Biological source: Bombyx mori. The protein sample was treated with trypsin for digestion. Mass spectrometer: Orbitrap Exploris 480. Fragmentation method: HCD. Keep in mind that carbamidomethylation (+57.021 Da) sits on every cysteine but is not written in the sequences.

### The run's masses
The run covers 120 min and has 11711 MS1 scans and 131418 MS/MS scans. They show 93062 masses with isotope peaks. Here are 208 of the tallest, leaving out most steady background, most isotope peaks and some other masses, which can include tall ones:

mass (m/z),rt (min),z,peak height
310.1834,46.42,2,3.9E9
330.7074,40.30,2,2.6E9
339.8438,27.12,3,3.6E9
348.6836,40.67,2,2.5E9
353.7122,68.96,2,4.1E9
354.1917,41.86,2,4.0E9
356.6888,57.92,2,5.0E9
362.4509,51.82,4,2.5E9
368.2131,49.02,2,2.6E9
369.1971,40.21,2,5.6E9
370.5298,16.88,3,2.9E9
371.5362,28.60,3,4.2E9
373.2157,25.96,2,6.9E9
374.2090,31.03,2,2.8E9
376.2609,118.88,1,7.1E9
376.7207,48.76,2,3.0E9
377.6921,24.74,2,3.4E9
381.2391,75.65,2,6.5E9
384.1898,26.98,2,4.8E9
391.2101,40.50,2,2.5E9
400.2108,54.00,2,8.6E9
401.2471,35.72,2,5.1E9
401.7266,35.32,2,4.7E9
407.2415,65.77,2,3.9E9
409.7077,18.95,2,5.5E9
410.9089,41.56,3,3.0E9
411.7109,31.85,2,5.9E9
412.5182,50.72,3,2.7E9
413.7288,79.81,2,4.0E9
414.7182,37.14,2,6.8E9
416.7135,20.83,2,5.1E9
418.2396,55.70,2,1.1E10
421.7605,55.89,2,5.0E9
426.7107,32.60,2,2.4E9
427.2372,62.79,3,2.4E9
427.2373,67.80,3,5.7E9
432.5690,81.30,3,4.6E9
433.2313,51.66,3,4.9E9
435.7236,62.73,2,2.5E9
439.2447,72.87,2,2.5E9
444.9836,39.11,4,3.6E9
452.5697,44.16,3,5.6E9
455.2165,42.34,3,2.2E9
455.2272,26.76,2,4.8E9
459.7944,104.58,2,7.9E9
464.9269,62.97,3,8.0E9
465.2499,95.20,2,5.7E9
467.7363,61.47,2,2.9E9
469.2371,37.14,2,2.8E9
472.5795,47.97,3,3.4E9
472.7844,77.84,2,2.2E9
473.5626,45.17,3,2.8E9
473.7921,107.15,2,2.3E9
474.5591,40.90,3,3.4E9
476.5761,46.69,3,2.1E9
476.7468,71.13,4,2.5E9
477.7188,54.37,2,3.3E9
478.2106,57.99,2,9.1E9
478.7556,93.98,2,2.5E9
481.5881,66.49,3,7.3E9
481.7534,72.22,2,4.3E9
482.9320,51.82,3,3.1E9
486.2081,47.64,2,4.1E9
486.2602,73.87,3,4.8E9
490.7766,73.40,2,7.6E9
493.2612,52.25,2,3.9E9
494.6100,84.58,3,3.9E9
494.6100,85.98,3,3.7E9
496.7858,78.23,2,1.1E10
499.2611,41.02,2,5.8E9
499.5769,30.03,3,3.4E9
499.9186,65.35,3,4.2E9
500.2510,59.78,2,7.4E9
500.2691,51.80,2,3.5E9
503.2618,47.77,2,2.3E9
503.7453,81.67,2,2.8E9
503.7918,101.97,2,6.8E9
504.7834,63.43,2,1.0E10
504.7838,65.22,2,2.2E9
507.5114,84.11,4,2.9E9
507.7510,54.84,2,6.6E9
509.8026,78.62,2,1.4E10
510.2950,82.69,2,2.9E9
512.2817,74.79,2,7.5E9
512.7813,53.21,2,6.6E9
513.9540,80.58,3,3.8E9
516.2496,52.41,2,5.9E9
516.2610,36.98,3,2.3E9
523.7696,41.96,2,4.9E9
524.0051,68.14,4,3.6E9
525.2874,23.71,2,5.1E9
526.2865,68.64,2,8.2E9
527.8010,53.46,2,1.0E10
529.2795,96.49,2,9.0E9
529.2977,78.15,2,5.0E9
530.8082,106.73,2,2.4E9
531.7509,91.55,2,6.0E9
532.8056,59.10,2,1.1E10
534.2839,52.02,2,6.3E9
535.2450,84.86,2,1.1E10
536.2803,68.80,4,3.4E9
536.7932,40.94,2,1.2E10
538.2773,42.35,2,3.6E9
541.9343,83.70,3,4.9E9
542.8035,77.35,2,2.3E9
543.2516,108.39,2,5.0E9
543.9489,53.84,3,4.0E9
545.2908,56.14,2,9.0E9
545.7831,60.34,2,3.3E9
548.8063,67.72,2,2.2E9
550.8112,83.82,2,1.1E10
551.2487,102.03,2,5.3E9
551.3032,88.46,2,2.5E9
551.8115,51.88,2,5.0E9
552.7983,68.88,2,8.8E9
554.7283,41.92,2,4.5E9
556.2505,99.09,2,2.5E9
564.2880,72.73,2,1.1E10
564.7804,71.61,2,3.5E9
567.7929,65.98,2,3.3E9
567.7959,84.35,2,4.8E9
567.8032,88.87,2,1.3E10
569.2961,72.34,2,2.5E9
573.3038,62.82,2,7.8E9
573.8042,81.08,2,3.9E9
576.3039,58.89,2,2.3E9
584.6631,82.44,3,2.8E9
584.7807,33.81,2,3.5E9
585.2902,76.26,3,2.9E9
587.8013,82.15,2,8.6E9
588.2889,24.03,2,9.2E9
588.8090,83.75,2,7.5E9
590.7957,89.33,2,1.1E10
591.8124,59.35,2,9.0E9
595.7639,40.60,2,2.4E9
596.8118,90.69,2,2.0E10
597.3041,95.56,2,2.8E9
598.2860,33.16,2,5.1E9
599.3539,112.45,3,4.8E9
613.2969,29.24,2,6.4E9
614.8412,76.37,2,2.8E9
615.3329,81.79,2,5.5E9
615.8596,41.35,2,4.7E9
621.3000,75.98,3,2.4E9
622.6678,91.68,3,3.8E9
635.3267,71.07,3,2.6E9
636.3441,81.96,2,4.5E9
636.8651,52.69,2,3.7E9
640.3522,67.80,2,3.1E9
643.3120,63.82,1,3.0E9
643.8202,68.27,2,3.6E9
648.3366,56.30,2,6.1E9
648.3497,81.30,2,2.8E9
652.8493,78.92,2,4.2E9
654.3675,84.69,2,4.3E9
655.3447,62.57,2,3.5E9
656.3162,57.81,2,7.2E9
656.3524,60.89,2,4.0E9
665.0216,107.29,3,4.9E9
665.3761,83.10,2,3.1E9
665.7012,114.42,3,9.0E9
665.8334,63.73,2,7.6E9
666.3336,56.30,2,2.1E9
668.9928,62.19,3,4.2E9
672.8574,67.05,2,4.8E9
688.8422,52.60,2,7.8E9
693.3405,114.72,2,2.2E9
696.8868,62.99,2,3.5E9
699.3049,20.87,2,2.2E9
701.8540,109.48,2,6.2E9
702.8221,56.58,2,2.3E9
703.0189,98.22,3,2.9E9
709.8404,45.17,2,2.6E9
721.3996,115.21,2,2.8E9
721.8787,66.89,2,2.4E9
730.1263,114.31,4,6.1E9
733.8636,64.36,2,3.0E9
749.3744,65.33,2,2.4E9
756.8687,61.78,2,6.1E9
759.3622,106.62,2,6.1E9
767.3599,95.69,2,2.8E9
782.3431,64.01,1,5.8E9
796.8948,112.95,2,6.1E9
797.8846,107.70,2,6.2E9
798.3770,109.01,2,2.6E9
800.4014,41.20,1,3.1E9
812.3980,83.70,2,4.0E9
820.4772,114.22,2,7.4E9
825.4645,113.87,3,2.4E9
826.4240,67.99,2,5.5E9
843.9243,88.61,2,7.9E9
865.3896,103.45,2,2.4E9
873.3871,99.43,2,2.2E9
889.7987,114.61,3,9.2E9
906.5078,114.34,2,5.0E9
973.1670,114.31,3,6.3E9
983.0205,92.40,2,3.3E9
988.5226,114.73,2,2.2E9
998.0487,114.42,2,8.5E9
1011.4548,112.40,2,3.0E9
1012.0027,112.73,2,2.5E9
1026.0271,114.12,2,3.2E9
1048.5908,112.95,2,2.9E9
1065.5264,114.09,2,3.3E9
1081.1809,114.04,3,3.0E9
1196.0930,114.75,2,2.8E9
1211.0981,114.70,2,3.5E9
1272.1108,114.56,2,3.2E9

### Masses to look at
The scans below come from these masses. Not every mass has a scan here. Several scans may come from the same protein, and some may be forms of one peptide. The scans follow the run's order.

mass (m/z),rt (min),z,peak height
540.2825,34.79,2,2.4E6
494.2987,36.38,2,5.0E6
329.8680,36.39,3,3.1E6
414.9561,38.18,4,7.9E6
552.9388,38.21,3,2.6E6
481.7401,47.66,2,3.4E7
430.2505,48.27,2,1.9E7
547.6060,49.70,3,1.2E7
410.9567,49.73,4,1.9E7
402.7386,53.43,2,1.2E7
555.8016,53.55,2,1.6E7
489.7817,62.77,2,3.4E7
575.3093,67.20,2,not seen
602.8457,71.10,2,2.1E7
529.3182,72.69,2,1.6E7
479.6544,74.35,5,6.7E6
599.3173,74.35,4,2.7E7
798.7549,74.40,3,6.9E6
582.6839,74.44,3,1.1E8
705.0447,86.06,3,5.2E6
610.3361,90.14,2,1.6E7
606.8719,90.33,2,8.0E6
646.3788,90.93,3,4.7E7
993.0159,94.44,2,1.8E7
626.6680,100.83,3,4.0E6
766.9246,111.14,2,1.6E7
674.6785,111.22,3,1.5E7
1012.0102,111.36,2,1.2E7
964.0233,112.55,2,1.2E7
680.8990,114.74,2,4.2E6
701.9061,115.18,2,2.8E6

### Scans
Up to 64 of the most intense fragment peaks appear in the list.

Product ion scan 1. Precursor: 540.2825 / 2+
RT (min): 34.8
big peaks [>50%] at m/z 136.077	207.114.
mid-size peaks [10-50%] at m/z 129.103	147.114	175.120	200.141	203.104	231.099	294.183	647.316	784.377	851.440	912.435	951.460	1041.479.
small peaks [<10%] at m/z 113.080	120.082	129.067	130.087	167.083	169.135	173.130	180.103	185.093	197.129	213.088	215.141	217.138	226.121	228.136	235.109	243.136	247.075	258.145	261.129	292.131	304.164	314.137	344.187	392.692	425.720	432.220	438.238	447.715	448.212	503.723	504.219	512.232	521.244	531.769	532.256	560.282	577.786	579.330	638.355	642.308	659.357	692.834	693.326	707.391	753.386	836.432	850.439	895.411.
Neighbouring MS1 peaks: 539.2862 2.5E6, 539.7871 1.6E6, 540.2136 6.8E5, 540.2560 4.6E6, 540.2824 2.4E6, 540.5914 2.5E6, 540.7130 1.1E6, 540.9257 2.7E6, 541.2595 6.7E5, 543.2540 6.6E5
Possible sequences:
1. KDEQGFISR (confidence 90%)
Peak assignments:
ion	m/z
y1	175.12
y5	579.33
y6	707.39
y7	836.43
y8	951.46
b2-H2O	226.12
precursor-NH3²⁺	531.77
imm F	120.08
Apparently also in the isolation window: AYTELEQHSQQER [z=3] - b2 235.11, y2 304.16, y3 432.22, y4 560.28, y5 647.32, y6 784.38, y7 912.44, y8 1041.48

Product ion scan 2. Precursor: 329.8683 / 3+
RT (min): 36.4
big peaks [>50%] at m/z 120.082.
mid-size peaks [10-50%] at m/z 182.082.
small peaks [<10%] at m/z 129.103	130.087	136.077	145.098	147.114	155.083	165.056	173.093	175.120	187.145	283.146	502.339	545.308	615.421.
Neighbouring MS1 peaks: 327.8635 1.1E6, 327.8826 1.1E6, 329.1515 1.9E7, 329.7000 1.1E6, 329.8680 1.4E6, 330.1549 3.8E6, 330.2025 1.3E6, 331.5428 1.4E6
Possible sequences:
1. EAATLNLKK (confidence 90%)
Peak assignments:
ion	m/z
y1	147.11
y4	502.34
y5	615.42
y1-H2O	129.10
y1-NH3	130.09
a2	173.09

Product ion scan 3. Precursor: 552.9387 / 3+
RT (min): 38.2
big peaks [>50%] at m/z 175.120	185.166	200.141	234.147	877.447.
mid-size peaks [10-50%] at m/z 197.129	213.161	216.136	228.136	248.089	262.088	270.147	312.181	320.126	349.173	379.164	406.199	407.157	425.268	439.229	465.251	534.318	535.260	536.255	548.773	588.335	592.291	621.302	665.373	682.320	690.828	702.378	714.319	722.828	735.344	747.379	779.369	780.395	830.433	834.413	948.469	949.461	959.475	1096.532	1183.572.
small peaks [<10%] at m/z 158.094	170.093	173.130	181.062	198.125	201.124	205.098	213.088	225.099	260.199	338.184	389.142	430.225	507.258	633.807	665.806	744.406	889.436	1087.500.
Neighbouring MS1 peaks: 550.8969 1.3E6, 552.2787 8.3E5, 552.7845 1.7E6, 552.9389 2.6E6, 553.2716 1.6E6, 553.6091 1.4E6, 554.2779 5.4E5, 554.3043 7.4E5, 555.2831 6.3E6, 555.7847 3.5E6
Possible sequences:
1. VLNM(ox)SHEQNYLHR (confidence 99%)
Peak assignments:
ion	m/z
y1	175.12
y2	312.18
y3	425.27
y4	588.34
y5	702.38
y6	830.43
y7	959.48
y8	1096.53
y8²⁺	548.77
y9	1183.57
y9²⁺	592.29
y10²⁺	665.81
y11²⁺	722.83
y12²⁺	779.37
b2	213.16
y1-NH3	158.09
y10-CH4SO²⁺	633.81
y11-CH4SO²⁺	690.83
y11-NH3²⁺	714.32
a2	185.17

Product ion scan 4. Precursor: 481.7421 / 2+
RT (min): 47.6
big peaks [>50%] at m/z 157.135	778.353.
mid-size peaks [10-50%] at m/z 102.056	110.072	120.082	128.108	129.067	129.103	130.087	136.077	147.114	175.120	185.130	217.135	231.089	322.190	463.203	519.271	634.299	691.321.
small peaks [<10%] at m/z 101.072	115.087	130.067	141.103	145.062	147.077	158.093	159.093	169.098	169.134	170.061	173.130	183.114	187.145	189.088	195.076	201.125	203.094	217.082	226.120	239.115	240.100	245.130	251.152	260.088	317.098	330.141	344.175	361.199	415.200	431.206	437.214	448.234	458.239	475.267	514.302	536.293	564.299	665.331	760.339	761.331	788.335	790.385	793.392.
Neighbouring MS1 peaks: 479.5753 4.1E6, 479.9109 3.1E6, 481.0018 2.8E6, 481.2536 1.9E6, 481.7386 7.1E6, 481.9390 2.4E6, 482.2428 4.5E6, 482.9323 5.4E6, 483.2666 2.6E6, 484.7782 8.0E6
Possible sequences:
1. ALSGDASWR (confidence 99%)
Peak assignments:
ion	m/z
y1	175.12
y2	361.20
y3	448.23
y4	519.27
y5	634.30
y6	691.32
y7	778.35
b2	185.13
y1-NH3	158.09
y2-NH3	344.18
y3-NH3	431.21
y7-H2O	760.34
y7-NH3	761.33
y8-H2O²⁺	437.21
a2	157.14
internal SG	145.06
internal LS-CO	173.13
internal LS-H2O	183.11
internal LS	201.13
internal SGD	260.09
imm W	159.09

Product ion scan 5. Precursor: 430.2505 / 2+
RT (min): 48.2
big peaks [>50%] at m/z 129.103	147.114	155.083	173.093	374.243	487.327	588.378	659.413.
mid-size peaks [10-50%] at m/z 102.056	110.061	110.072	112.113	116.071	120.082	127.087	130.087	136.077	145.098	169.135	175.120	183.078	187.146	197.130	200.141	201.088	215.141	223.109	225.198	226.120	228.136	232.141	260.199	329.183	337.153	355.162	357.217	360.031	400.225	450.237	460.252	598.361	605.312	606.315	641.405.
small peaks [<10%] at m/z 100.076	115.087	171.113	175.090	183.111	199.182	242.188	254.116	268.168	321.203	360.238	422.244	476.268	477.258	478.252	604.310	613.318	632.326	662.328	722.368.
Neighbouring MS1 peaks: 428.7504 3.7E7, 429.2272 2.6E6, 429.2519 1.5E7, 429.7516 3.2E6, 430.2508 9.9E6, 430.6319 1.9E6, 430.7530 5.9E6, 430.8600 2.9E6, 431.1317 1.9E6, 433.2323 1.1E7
Against scan 2, this peptide measures about 128.10 Da lighter. Shared peaks include scan 2's y1. Moved by the same mass: that scan's y4 to 374.24 (y3 here), y5 to 487.33 (y4 here).
Possible sequences:
1. EAATLNLK (confidence 99%)
Peak assignments:
ion	m/z
y1	147.11
y2	260.20
y3	374.24
y4	487.33
y5	588.38
y6	659.41
b2	201.09
y1-H2O	129.10
y1-NH3	130.09
y2-H2O	242.19
y3-NH3	357.22
y6-H2O	641.41
y6-H2O²⁺	321.20
b2-H2O	183.08
b3-H2O	254.12
b4-H2O	355.16
a1	102.06
a2	173.09
internal TL-CO	187.15
internal TL-H2O	197.13
internal LN-CO	200.14
internal TL	215.14
internal LN	228.14
internal TLN	329.18
internal ATLN	400.23

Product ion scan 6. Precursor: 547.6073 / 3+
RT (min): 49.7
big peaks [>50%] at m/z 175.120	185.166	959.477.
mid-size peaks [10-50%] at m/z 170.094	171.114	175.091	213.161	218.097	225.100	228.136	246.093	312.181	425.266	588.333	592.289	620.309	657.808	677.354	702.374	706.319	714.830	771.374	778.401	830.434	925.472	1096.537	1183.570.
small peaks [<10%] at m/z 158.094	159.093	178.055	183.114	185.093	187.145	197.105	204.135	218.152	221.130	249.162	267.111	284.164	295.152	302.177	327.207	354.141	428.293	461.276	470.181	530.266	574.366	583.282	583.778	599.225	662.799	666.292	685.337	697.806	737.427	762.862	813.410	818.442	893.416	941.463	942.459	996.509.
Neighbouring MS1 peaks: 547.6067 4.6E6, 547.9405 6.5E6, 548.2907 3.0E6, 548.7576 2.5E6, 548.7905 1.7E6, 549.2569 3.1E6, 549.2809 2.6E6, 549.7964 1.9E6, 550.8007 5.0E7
Relative to scan 3, the neutral mass is about 15.99 Da lighter. The peaks in common include that scan's y3, y4, y5, y6, y7, y8, y9 and y9²⁺. Shifted by that mass, divided by the ion's charge: that scan's y10²⁺ to 657.81, y11²⁺ to 714.83, y12²⁺ to 771.37.
Possible sequences:
1. VLNMSHEQNYLHR (confidence 99%)
Peak assignments:
ion	m/z
y1	175.12
y2	312.18
y3	425.27
y4	588.33
y5	702.37
y6	830.43
y7	959.48
y8	1096.54
y9	1183.57
y9²⁺	592.29
y10²⁺	657.81
y11²⁺	714.83
y12²⁺	771.37
b2	213.16
b3	327.21
y1-NH3	158.09
y2-NH3	295.15
y6-NH3	813.41
y7-H2O	941.46
y7-NH3	942.46
y9-H2O²⁺	583.28
y9-NH3²⁺	583.78
y11-NH3²⁺	706.32
y12-NH3²⁺	762.86
a2	185.17
internal SH-CO	197.11
internal NM-CO	218.10
internal SH	225.10
internal LN	228.14
internal NM	246.09
internal HE	267.11
internal SHE	354.14
Apparently also in the isolation window: VAFTGSTEVGK [z=2] - b2 171.11, y2 204.14, y7 677.35, y8 778.40, y9 925.47, y10 996.51

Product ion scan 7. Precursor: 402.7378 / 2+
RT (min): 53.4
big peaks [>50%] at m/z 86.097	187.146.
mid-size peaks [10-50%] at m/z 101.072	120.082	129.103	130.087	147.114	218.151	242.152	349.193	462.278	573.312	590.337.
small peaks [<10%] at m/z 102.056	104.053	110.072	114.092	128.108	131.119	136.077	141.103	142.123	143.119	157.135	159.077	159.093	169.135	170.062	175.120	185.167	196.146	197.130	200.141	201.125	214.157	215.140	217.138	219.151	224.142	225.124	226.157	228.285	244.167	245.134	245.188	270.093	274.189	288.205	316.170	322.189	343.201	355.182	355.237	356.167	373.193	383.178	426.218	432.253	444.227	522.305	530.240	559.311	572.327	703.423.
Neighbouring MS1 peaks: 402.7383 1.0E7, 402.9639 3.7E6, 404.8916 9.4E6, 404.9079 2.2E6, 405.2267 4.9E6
Possible sequences:
1. TLQIMAK (confidence 99%)
Peak assignments:
ion	m/z
y1	147.11
y2	218.15
y3	349.19
y4	462.28
y5	590.34
y6	703.42
b2	215.14
b3	343.20
y1-H2O	129.10
y1-NH3	130.09
y2-H2O	200.14
y2-NH3	201.13
y5-NH3	573.31
b2-H2O	197.13
a2	187.15
internal LQ-CO	214.16
internal IM-CO	217.14
internal LQ	242.15
internal IM	245.13
internal IMA	316.17
internal LQI	355.24
internal QIM	373.19
internal QIMA	444.23
imm L/I	86.10
imm Q	101.07
imm M	104.05

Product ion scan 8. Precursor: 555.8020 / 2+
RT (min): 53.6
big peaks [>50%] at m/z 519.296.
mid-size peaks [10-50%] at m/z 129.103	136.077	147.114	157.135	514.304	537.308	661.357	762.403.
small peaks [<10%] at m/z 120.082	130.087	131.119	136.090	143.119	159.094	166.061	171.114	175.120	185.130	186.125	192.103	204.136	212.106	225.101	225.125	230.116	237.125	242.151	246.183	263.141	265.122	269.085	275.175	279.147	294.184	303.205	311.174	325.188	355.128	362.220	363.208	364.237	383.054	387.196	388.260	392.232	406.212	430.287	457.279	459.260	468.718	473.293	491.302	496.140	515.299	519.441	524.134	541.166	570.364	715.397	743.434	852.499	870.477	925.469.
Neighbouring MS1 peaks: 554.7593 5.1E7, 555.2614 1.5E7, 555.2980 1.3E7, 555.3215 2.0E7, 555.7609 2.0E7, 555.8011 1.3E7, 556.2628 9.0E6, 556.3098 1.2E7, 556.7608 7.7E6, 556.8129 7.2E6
Possible sequences:
1. ALYTGSELAGK via the M+1 peak (confidence 99%)
Peak assignments:
ion	m/z
y1	147.11
y2	204.14
y3	275.18
y4	388.26
y7	661.36
y8	762.40
y9	925.47
b2	185.13
y1-H2O	129.10
y1-NH3	130.09
y2-H2O	186.13
a2	157.14
internal LAG	242.15
imm Y	136.08

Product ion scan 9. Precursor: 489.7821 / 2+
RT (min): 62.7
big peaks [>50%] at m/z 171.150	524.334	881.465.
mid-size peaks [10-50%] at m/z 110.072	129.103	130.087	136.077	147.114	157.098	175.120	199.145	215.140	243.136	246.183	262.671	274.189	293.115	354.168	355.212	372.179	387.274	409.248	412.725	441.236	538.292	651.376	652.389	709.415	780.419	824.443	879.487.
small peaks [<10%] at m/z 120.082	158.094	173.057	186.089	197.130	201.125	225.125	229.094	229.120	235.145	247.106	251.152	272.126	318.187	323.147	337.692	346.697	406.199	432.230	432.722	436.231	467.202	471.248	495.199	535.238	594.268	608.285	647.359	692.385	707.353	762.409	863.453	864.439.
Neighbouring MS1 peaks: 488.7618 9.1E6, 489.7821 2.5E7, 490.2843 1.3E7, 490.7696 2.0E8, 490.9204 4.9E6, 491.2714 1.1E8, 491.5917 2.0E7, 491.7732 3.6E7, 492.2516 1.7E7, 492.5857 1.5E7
Possible sequences:
1. VVEIEYVK (confidence 99%)
Peak assignments:
ion	m/z
y1	147.11
y2	246.18
y3	409.25
y4	538.29
y5	651.38
y6	780.42
y7	879.49
b2	199.15
y1-H2O	129.10
y1-NH3	130.09
y6-H2O	762.41
a2	171.15
internal EIE-H2O	354.17
internal EIE	372.18
internal IEY	406.20
internal VEIE	471.25
imm Y	136.08

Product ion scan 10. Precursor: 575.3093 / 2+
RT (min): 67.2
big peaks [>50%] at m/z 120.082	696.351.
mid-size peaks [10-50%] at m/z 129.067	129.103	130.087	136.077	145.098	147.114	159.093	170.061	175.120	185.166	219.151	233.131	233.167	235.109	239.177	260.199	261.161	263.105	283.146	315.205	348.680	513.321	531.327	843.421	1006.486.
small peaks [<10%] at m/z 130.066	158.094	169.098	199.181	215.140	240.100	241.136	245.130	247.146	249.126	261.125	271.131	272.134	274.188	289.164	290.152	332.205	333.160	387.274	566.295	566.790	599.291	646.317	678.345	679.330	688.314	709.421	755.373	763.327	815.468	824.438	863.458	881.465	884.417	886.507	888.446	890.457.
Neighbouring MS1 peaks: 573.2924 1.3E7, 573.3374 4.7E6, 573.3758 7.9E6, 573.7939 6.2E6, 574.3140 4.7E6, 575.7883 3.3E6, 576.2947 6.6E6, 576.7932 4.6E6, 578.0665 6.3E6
Possible sequences: unknown

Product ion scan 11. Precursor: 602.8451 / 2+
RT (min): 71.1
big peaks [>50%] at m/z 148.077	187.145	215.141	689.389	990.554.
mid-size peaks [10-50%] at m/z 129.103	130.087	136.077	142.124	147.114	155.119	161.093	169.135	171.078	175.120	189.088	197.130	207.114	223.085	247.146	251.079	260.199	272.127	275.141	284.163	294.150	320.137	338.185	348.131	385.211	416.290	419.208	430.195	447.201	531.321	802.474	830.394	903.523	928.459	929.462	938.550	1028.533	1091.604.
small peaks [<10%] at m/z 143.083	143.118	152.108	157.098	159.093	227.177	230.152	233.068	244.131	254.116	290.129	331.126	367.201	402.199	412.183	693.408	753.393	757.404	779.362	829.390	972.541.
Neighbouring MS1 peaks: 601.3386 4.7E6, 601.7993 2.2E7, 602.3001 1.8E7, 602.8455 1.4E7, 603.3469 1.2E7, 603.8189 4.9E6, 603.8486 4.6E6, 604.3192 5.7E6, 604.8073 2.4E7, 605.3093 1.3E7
Possible sequences:
1. ITSTLSADGVLK (confidence 99%)
Peak assignments:
ion	m/z
y1	147.11
y2	260.20
y4	416.29
y5	531.32
y7	689.39
y8	802.47
y9	903.52
y10	990.55
y11	1091.60
b2	215.14
y1-H2O	129.10
y1-NH3	130.09
y10-H2O	972.54
b2-H2O	197.13
b3-H2O	284.16
b4-H2O	385.21
a2	187.15
internal GV	157.10
internal TS-CO	161.09
internal TS-H2O	171.08
internal TS	189.09
internal DGV	272.13
internal SADG	331.13

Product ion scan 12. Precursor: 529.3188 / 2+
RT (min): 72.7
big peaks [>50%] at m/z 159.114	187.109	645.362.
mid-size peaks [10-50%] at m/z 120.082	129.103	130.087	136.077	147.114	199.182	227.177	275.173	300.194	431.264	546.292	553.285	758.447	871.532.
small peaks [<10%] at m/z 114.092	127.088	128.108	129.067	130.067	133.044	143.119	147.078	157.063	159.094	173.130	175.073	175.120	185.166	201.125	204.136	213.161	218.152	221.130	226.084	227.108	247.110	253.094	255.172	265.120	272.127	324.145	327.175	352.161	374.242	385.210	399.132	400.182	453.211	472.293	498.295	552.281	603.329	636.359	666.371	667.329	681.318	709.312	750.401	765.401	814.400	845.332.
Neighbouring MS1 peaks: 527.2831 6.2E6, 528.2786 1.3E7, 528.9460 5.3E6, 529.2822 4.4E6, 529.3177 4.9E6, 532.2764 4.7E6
Possible sequences:
1. SVLIVDGVGAK (confidence 99%)
Peak assignments:
ion	m/z
y1	147.11
y2	218.15
y3	275.17
y4	374.24
y5	431.26
y6	546.29
y7	645.36
y8	758.45
y9	871.53
b2	187.11
b3	300.19
y1-H2O	129.10
y1-NH3	130.09
y2-NH3	201.13
a2	159.11
internal GA	129.07
internal VL-CO	185.17
internal LI-CO	199.18
internal VL	213.16
internal LI	227.18
internal VDG	272.13
internal IVDG	385.21

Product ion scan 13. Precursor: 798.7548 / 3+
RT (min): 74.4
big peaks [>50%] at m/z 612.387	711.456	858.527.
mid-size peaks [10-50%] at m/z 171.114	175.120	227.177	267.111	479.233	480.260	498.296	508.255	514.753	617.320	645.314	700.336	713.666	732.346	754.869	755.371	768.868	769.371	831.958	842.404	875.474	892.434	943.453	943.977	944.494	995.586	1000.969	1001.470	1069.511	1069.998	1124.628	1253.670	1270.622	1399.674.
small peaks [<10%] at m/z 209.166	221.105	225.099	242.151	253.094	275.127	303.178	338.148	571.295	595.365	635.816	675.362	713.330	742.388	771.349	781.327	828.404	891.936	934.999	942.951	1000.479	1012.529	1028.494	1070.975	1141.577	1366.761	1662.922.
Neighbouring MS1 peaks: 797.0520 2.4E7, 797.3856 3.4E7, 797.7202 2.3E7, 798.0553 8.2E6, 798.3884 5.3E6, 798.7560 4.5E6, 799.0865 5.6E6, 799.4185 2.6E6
Possible sequences:
1. AVAEHHSPQALEEHFVPLVQR (confidence 99%)
Peak assignments:
ion	m/z
y1	175.12
y2	303.18
y5	612.39
y6	711.46
y7	858.53
y8	995.59
y8²⁺	498.30
y9	1124.63
y10	1253.67
y11	1366.76
y14²⁺	831.96
y15²⁺	875.47
y17²⁺	1012.53
b2	171.11
b3	242.15
b5	508.26
b6	645.31
b7	732.35
b9²⁺	479.23
b10	1028.49
b10²⁺	514.75
b11	1141.58
b11²⁺	571.30
b12	1270.62
b12²⁺	635.82
b13	1399.67
b13²⁺	700.34
b14²⁺	768.87
b15²⁺	842.40
b16²⁺	891.94
y5-NH3	595.37
y11-NH3²⁺	675.36
y16-H2O²⁺	935.00
a5	480.26
a6	617.32
internal HS	225.10
internal EH	267.11
internal HH	275.13
internal AEH	338.15
b14²⁺ isotope	769.37
b16²⁺ isotope	892.43

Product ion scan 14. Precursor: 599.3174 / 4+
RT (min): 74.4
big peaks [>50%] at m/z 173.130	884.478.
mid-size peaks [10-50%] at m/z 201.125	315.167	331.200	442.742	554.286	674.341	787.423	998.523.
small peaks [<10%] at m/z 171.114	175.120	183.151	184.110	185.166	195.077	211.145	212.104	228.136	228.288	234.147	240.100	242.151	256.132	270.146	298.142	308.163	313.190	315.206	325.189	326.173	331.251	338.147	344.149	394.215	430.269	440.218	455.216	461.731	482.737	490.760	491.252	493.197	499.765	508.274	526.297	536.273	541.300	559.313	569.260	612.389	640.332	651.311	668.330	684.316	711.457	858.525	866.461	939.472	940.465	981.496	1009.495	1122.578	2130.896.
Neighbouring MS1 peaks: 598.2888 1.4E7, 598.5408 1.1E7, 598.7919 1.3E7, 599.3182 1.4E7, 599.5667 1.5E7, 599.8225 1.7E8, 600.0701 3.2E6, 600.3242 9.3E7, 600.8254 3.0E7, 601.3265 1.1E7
The same neutral mass as scan 13, in a different charge state and at about the same time. Recurring here: that scan's b2, b3, y1, y5, y6 and y7.
Possible sequences:
1. AVAEHHSPQALEEHFVPLVQR (confidence 90%)
Peak assignments:
ion	m/z
y1	175.12
y5	612.39
y6	711.46
y7	858.53
b2	171.11
b3	242.15
b17²⁺	940.47
y15-H2O²⁺	866.46
Apparently also in the isolation window: SINPLDEVPSK [z=2] - b2 201.13, y2 234.15, b3 315.17, y3 331.20, y4 430.27, y5 559.31, b6 640.33, y6 674.34, y7 787.42, y8 884.48, y9 998.52

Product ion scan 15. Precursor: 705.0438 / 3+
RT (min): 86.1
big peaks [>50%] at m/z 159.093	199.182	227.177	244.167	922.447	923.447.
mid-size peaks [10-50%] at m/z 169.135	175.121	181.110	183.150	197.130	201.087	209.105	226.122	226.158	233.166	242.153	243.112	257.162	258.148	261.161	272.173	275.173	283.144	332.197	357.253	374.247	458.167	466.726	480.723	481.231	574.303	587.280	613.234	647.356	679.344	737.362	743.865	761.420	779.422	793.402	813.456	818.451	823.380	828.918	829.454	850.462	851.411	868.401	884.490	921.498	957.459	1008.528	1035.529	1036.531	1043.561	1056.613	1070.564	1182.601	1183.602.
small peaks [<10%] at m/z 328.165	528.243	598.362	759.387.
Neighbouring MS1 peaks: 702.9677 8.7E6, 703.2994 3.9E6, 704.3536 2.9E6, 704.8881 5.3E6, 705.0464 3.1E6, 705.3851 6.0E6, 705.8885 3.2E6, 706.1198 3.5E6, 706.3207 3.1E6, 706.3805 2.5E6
Possible sequences:
1. KLVEQYGPQWAENNVIPK (confidence 90%)
Peak assignments:
ion	m/z
y2	244.17
y3	357.25
y7	813.46
y8	884.49
y9	1070.56
b5	598.36
b6	761.42
b7	818.45
b9	1043.56
y2-H2O	226.16
imm W	159.09
Apparently also in the isolation window: ILFIANYNQNAK [z=2] - b2 227.18, y3 332.20, b3 374.25, y5 574.30, y6 737.36, y7 851.41, y8 922.45, y9 1035.53, y10 1182.60

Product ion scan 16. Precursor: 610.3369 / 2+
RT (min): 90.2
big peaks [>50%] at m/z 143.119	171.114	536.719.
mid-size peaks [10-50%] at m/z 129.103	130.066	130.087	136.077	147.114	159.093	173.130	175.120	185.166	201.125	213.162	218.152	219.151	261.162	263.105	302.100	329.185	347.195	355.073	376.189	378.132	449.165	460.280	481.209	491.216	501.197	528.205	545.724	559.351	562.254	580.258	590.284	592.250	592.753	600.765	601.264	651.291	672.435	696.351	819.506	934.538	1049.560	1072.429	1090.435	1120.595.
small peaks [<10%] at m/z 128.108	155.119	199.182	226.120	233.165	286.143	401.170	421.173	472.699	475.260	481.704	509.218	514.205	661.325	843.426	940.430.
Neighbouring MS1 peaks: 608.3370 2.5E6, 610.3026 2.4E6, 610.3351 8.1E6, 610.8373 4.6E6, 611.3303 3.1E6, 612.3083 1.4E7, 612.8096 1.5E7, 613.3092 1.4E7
Possible sequences:
1. VADDFIVIEAK (confidence 99%)
Peak assignments:
ion	m/z
y1	147.11
y2	218.15
y3	347.20
y4	460.28
y5	559.35
y6	672.44
y7	819.51
y8	934.54
y9	1049.56
y10	1120.60
b2	171.11
b3	286.14
b4	401.17
b6	661.33
y1-H2O	129.10
y1-NH3	130.09
y2-NH3	201.13
y3-H2O	329.19
a2	143.12
internal ADD	302.10
internal DFI	376.19
internal DDF	378.13
internal DFIV	475.26
internal DDFI	491.22

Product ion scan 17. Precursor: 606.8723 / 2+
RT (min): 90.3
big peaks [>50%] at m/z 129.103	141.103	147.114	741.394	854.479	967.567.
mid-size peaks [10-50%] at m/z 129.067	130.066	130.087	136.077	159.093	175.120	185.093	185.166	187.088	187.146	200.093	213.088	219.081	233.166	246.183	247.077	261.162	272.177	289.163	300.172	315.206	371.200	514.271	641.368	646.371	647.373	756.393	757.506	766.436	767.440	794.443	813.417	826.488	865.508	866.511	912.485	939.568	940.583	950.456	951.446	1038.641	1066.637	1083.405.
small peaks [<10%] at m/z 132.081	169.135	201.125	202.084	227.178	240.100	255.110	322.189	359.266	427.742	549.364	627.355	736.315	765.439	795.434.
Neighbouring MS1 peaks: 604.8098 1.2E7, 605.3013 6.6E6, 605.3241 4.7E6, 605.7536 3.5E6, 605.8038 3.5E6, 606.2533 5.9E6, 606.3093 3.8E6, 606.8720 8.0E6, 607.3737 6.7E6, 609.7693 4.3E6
Possible sequences:
1. DRLEINLLVK (confidence 99%)
Peak assignments:
ion	m/z
y1	147.11
y2	246.18
y3	359.27
y9²⁺	549.36
b4	514.27
b5	627.36
b6	741.39
b6²⁺	371.20
b7	854.48
b7²⁺	427.74
b8	967.57
b9	1066.64
y1-H2O	129.10
y1-NH3	130.09
b2-NH3	255.11
a7	826.49
a8	939.57
a9	1038.64

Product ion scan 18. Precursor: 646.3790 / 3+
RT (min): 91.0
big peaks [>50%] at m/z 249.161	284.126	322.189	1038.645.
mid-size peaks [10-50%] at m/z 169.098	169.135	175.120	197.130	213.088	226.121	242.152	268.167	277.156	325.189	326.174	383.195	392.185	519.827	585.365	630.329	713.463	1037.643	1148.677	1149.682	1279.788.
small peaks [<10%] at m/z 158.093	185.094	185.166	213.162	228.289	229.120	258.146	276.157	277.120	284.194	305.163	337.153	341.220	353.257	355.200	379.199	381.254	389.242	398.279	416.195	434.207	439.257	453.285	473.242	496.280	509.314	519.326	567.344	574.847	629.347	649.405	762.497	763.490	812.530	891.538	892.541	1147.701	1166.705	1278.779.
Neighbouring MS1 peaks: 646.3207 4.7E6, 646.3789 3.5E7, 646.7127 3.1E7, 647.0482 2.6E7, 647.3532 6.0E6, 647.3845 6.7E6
Possible sequences:
1. YLDPAVIQPQVKPVLEK (confidence 99%)
Peak assignments:
ion	m/z
y2	276.16
y3	389.24
y5	585.37
y6	713.46
y7	812.53
y9	1037.64
y9²⁺	519.33
y11	1278.78
b2	277.16
b3	392.19
y2-H2O	258.15
y10-H2O	1147.70
y10-NH3	1148.68
y10-NH3²⁺	574.85
a2	249.16
internal PAV	268.17
internal DPA	284.13
internal PQV	325.19
internal LDP	326.17
internal VIQ	341.22
internal PAVI	381.25
internal DPAV	383.20
internal PVLE	439.26
internal PQVK	453.29
internal PAVIQ	509.31
internal PQVKPV	649.41
y10-NH3 isotope	1149.68

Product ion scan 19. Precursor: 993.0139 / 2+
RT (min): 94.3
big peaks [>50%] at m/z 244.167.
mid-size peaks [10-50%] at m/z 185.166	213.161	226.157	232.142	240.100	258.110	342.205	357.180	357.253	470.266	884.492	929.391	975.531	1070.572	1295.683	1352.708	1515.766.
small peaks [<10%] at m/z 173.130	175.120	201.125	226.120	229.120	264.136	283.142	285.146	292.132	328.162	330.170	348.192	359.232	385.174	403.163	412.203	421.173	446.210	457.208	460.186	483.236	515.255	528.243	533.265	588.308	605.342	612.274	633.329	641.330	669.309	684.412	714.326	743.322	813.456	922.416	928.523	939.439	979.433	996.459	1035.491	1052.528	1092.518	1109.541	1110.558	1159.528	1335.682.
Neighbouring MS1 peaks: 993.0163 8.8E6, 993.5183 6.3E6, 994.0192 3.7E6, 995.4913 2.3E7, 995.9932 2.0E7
Against scan 15, this peptide measures about 128.10 Da lighter. Shared peaks include that scan's y2, y3, y7, y8 and y9. Shifted by that mass: that scan's b5 to 470.27 (b4 here), b6 to 633.33 (b5 here).
Possible sequences:
1. LVEQYGPQWAENNVIPK (confidence 99%)
Peak assignments:
ion	m/z
y2	244.17
y3	357.25
y6	684.41
y7	813.46
y8	884.49
y9	1070.57
y11	1295.68
y12	1352.71
y13	1515.77
b2	213.16
b3	342.21
b4	470.27
b5	633.33
y2-H2O	226.16
y12-NH3	1335.68
a2	185.17
internal VE-CO	201.13
internal PQ	226.12
internal VE	229.12
internal EQ-H2O	240.10
internal EQ	258.11
internal QY-CO	264.14
internal GPQ	283.14
internal QY	292.13
internal NNV	328.16
internal VEQ	357.18
internal EQY-H2O	403.16
internal PQW	412.20
internal EQY	421.17
internal QYGP	446.21
internal ENNV	457.21
internal PQWA	483.24

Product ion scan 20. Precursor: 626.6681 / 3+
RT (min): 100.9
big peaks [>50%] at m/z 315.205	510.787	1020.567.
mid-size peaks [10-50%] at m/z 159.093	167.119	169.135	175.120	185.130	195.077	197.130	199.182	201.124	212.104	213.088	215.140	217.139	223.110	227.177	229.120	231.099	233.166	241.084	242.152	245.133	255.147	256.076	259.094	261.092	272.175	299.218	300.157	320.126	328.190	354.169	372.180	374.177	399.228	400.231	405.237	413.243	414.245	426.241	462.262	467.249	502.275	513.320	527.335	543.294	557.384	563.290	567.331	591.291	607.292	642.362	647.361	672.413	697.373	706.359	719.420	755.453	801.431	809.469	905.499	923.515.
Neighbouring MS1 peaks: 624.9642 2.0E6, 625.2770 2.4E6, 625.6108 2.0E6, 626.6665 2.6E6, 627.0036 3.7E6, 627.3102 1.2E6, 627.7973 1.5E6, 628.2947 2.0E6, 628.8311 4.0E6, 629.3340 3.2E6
Possible sequences:
1. EELLMEIPNHDALVVR (confidence 99%)
Peak assignments:
ion	m/z
y1	175.12
y5	557.38
y6	672.41
y7	809.47
y7²⁺	405.24
y8	923.52
y8²⁺	462.26
y9	1020.57
y9²⁺	510.79
y10²⁺	567.33
y12²⁺	697.37
b2	259.09
b3	372.18
y8-H2O	905.50
y9-NH3²⁺	502.28
b2-H2O	241.08
b3-H2O	354.17
b4-H2O	467.25
a2	231.10
internal AL	185.13
internal LL-CO	199.18
internal PN	212.10
internal LM-CO	217.14
internal LL	227.18
internal LM	245.13
internal ME	261.09
internal DAL	300.16
internal LME	374.18
internal DALV	399.23

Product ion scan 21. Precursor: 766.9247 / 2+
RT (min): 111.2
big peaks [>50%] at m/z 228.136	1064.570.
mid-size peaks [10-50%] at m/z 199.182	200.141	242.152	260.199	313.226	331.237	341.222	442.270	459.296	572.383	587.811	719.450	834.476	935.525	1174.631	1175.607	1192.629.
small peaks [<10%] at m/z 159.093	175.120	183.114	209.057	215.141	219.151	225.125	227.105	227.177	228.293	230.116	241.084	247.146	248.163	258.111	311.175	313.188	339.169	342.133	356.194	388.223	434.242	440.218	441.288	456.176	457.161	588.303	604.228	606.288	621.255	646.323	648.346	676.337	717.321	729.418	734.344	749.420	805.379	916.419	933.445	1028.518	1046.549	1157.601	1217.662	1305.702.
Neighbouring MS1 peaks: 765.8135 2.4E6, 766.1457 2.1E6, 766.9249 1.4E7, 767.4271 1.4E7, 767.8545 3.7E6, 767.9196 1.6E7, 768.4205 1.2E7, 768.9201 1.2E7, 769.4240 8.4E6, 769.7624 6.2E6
Possible sequences:
1. GGLIQETDFLQALK (confidence 99%)
Peak assignments:
ion	m/z
y2	260.20
y3	331.24
y4	459.30
y5	572.38
y6	719.45
y7	834.48
y8	935.53
y9	1064.57
y10	1192.63
b3	228.14
b4	341.22
y3-H2O	313.23
y4-H2O	441.29
y4-NH3	442.27
y10-NH3	1175.61
y10-H2O²⁺	587.81
y10-NH3²⁺	588.30
a3	200.14
internal LI-CO	199.18
internal LI	227.18
internal QE-CO	230.12
internal IQ	242.15
internal QE	258.11
internal LQA	313.19

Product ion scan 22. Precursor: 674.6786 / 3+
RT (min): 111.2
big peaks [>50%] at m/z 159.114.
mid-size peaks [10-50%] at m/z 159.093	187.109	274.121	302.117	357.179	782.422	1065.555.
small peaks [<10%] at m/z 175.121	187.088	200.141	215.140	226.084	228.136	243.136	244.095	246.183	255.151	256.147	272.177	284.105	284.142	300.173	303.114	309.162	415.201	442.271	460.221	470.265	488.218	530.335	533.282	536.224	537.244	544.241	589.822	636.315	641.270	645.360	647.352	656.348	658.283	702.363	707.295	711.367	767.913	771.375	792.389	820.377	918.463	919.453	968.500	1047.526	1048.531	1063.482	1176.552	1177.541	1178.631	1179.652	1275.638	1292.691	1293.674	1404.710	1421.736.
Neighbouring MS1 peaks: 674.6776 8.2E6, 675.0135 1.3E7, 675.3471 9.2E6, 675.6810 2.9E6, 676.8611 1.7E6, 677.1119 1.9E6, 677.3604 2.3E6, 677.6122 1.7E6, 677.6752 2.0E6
Possible sequences:
1. SVDWLENLPWHDGNIVK (confidence 99%)
Peak assignments:
ion	m/z
y2	246.18
y5	530.34
y6	645.36
y7	782.42
y8	968.50
y9	1065.56
y9²⁺	533.28
y10	1178.63
y10²⁺	589.82
y11	1292.69
y12	1421.74
y12²⁺	711.37
y13²⁺	767.91
y15²⁺	918.46
b2	187.11
b4	488.22
y9-NH3	1048.53
y12-NH3	1404.71
y12-H2O²⁺	702.36
a2	159.11
a4	460.22
internal NL-CO	200.14
internal LE-CO	215.14
internal EN-H2O	226.08
internal NL	228.14
internal LE	243.14
internal EN	244.10
internal PW-CO	256.15
internal WL-CO	272.18
internal DW-CO	274.12
internal PW	284.14
internal WL	300.17
internal DW	302.12
internal LEN	357.18
internal DWL	415.20
internal LENL	470.27
internal DWLE	544.24
internal PWHDGN	707.30
imm W	159.09

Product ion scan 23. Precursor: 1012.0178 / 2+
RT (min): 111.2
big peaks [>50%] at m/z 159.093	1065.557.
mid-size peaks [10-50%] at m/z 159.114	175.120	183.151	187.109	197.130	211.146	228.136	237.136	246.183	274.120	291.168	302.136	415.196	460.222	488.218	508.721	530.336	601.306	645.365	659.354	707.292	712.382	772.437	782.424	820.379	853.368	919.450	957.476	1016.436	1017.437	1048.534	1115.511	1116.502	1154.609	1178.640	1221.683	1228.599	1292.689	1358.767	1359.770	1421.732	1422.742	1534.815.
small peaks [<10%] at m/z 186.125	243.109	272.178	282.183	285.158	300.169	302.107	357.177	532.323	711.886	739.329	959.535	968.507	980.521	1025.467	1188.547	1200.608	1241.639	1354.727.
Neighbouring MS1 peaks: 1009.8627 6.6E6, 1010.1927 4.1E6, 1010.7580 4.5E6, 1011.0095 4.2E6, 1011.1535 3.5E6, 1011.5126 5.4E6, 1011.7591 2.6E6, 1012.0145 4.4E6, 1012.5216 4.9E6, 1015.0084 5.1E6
Possible sequences:
1. SVDWLENLPWHDGNIVK via the M+1 peak (confidence 99%)
Peak assignments:
ion	m/z
y2	246.18
y5	530.34
y6	645.37
y7	782.42
y8	968.51
y9	1065.56
y10	1178.64
y11	1292.69
y12	1421.73
y13	1534.82
b2	187.11
b3	302.14
b4	488.22
b5	601.31
b8	957.48
y9-NH3	1048.53
a2	159.11
a4	460.22
internal LP-CO	183.15
internal LP	211.15
internal NL	228.14
internal GNI	285.16
internal LEN	357.18
internal PWHDGN	707.29
imm W	159.09
y12 isotope	1422.74

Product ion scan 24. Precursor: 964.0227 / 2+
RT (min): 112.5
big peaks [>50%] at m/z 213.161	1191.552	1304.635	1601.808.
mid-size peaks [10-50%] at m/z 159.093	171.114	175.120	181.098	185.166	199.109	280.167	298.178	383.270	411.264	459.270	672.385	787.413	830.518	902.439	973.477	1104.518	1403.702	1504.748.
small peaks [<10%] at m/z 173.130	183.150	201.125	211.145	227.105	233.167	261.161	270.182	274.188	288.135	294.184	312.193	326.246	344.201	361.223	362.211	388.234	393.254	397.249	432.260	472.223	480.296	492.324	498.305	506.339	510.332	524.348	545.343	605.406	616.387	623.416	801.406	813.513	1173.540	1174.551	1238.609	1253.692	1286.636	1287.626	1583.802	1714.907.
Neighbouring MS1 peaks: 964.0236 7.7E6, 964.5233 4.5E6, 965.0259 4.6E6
Possible sequences:
1. VLLPTVLSMADDNVANVR (confidence 99%)
Peak assignments:
ion	m/z
y1	175.12
y2	274.19
y3	388.23
y4	459.27
y6	672.39
y7	787.41
y8	902.44
y9	973.48
y10	1104.52
y11	1191.55
y12	1304.64
y13	1403.70
y14	1504.75
y15	1601.81
y15²⁺	801.41
b2	213.16
b3	326.25
b5	524.35
b6	623.42
y11-H2O	1173.54
y12-H2O	1286.64
y15-H2O	1583.80
b5-H2O	506.34
b6-H2O	605.41
a2	185.17
internal VA	171.11
internal TV-CO	173.13
internal PT-H2O	181.10
internal LP-CO	183.15
internal PT	199.11
internal TV	201.13
internal LP	211.15
internal PTV-H2O	280.17
internal LPT-H2O	294.18
internal PTV	298.18
internal LPT	312.19
internal LPTV	411.26
y11-H2O isotope	1174.55

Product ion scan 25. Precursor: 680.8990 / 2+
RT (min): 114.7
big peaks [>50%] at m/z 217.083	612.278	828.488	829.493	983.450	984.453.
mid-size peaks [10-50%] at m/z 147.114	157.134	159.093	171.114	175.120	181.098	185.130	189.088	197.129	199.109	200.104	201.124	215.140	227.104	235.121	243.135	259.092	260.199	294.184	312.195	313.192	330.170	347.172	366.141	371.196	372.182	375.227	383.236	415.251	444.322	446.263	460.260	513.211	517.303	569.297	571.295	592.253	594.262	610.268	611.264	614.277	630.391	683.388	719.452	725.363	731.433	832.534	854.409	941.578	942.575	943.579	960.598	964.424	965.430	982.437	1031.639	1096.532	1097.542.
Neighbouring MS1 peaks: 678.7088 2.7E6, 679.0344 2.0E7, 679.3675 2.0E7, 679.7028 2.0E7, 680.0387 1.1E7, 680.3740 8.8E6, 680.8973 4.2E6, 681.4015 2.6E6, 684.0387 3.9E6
Possible sequences:
1. TDLAQIFQALLK (confidence 99%)
Peak assignments:
ion	m/z
y1	147.11
y2	260.20
y4	444.32
y6	719.45
y7	832.53
y8	960.60
y9	1031.64
b2	217.08
b3	330.17
y8-NH3	943.58
a2	189.09
internal LAQ	313.19
internal FQA	347.17
internal AQIF	460.26

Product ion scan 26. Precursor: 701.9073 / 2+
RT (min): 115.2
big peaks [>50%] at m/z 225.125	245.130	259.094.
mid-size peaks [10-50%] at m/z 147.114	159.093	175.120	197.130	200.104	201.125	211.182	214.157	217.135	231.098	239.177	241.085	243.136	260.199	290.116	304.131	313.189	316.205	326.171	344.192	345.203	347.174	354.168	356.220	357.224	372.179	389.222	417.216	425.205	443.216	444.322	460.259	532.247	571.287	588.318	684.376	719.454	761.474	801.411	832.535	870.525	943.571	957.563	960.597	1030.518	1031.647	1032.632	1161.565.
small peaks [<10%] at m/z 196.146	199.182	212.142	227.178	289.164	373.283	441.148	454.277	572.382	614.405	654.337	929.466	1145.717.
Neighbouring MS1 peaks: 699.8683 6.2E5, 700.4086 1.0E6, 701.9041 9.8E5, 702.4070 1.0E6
Against scan 25, the neutral mass is about 42.02 Da heavier. The peaks in common include that scan's y1, y2, y4, y6, y7 and y8. Shifted by that mass: scan 25's b2 to 259.09, b3 to 372.18.
Possible sequences:
1. (ac)-TDLAQIFQALLK (confidence 85%)
Peak assignments:
ion	m/z
y1	147.11
y2	260.20
y3	373.28
y4	444.32
y5	572.38
y6	719.45
y7	832.54
y8	960.60
b2	259.09
b3	372.18
b4	443.22
b9	1030.52
y8-NH3	943.57
b2-H2O	241.09
b3-H2O	354.17
b4-H2O	425.21
a2	231.10
internal LAQ	313.19
internal FQA	347.17
internal QIF	389.22
internal AQIF	460.26

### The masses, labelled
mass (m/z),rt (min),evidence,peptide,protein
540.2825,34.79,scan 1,KDEQGFISR,SHSP domain-containing protein (A0A8R2M8U1)
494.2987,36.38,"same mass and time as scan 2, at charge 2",EAATLNLKK,Protein phosphatase PP2A regulatory subunit A (A0A8R2AK35)
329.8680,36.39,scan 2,EAATLNLKK,Protein phosphatase PP2A regulatory subunit A (A0A8R2AK35)
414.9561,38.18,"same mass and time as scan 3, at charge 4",VLNM(ox)SHEQNYLHR,Protein phosphatase PP2A regulatory subunit A (A0A8R2AK35)
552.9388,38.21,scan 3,VLNM(ox)SHEQNYLHR,Protein phosphatase PP2A regulatory subunit A (A0A8R2AK35)
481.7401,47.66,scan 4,ALSGDASWR,Protein phosphatase PP2A regulatory subunit A (A0A8R2AK35)
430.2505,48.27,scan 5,EAATLNLK,Protein phosphatase PP2A regulatory subunit A (A0A8R2AK35)
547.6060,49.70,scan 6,VLNMSHEQNYLHR,Protein phosphatase PP2A regulatory subunit A (A0A8R2AK35)
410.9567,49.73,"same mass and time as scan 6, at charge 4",VLNMSHEQNYLHR,Protein phosphatase PP2A regulatory subunit A (A0A8R2AK35)
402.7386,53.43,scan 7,TLQIMAK,Protein phosphatase PP2A regulatory subunit A (A0A8R2AK35)
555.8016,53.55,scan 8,ALYTGSELAGK via the M+1 peak,bmphgdh
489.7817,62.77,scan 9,VVEIEYVK,Protein phosphatase PP2A regulatory subunit A (A0A8R2AK35)
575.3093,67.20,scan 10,unknown,-
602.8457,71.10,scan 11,ITSTLSADGVLK,SHSP domain-containing protein (A0A8R2M8U1)
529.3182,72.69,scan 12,SVLIVDGVGAK,bmphgdh
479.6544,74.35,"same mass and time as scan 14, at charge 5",AVAEHHSPQALEEHFVPLVQR,Protein phosphatase PP2A regulatory subunit A (A0A8R2AK35)
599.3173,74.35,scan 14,AVAEHHSPQALEEHFVPLVQR,Protein phosphatase PP2A regulatory subunit A (A0A8R2AK35)
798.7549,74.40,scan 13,AVAEHHSPQALEEHFVPLVQR,Protein phosphatase PP2A regulatory subunit A (A0A8R2AK35)
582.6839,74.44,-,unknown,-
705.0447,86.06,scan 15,KLVEQYGPQWAENNVIPK,Protein phosphatase PP2A regulatory subunit A (A0A8R2AK35)
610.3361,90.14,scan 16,VADDFIVIEAK,SHSP domain-containing protein (A0A8R2M8U1)
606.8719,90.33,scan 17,DRLEINLLVK,SHSP domain-containing protein (A0A8R2M8U1)
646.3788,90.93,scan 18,YLDPAVIQPQVKPVLEK,Protein phosphatase PP2A regulatory subunit A (A0A8R2AK35)
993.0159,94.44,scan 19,LVEQYGPQWAENNVIPK,Protein phosphatase PP2A regulatory subunit A (A0A8R2AK35)
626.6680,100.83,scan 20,EELLMEIPNHDALVVR,bmphgdh
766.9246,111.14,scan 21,GGLIQETDFLQALK,bmphgdh
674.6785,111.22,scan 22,SVDWLENLPWHDGNIVK,SHSP domain-containing protein (A0A8R2M8U1)
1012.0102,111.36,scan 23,SVDWLENLPWHDGNIVK via the M+1 peak,SHSP domain-containing protein (A0A8R2M8U1)
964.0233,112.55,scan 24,VLLPTVLSMADDNVANVR,Protein phosphatase PP2A regulatory subunit A (A0A8R2AK35)
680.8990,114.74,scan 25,TDLAQIFQALLK,Protein phosphatase PP2A regulatory subunit A (A0A8R2AK35)
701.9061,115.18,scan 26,(ac)-TDLAQIFQALLK,Protein phosphatase PP2A regulatory subunit A (A0A8R2AK35)

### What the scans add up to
- Scans 1, 11, 16, 17, 22 and 23: 5 peptides of SHSP domain-containing protein (A0A8R2M8U1). These scans cover residues 18-34, 38-47, 58-68, 73-81 and 98-109 of its 138 residues.
- Scans 2, 3, 4, 5, 6, 7, 9, 13, 14, 15, 18, 19, 24, 25 and 26: 12 peptides of Protein phosphatase PP2A regulatory subunit A (101741848, A0A8R2AK35). These scans cover residues 116-136, 197-204, 252-260, 283-294, 462-500, 522-539 and 545-568 of its 590 residues.
- Scans 8, 12, 20 and 21: 4 peptides of D-3-phosphoglycerate dehydrogenase (bmphgdh, H9JRZ9). These scans cover residues 112-122, 143-158, 240-250 and 341-354 of its 432 residues.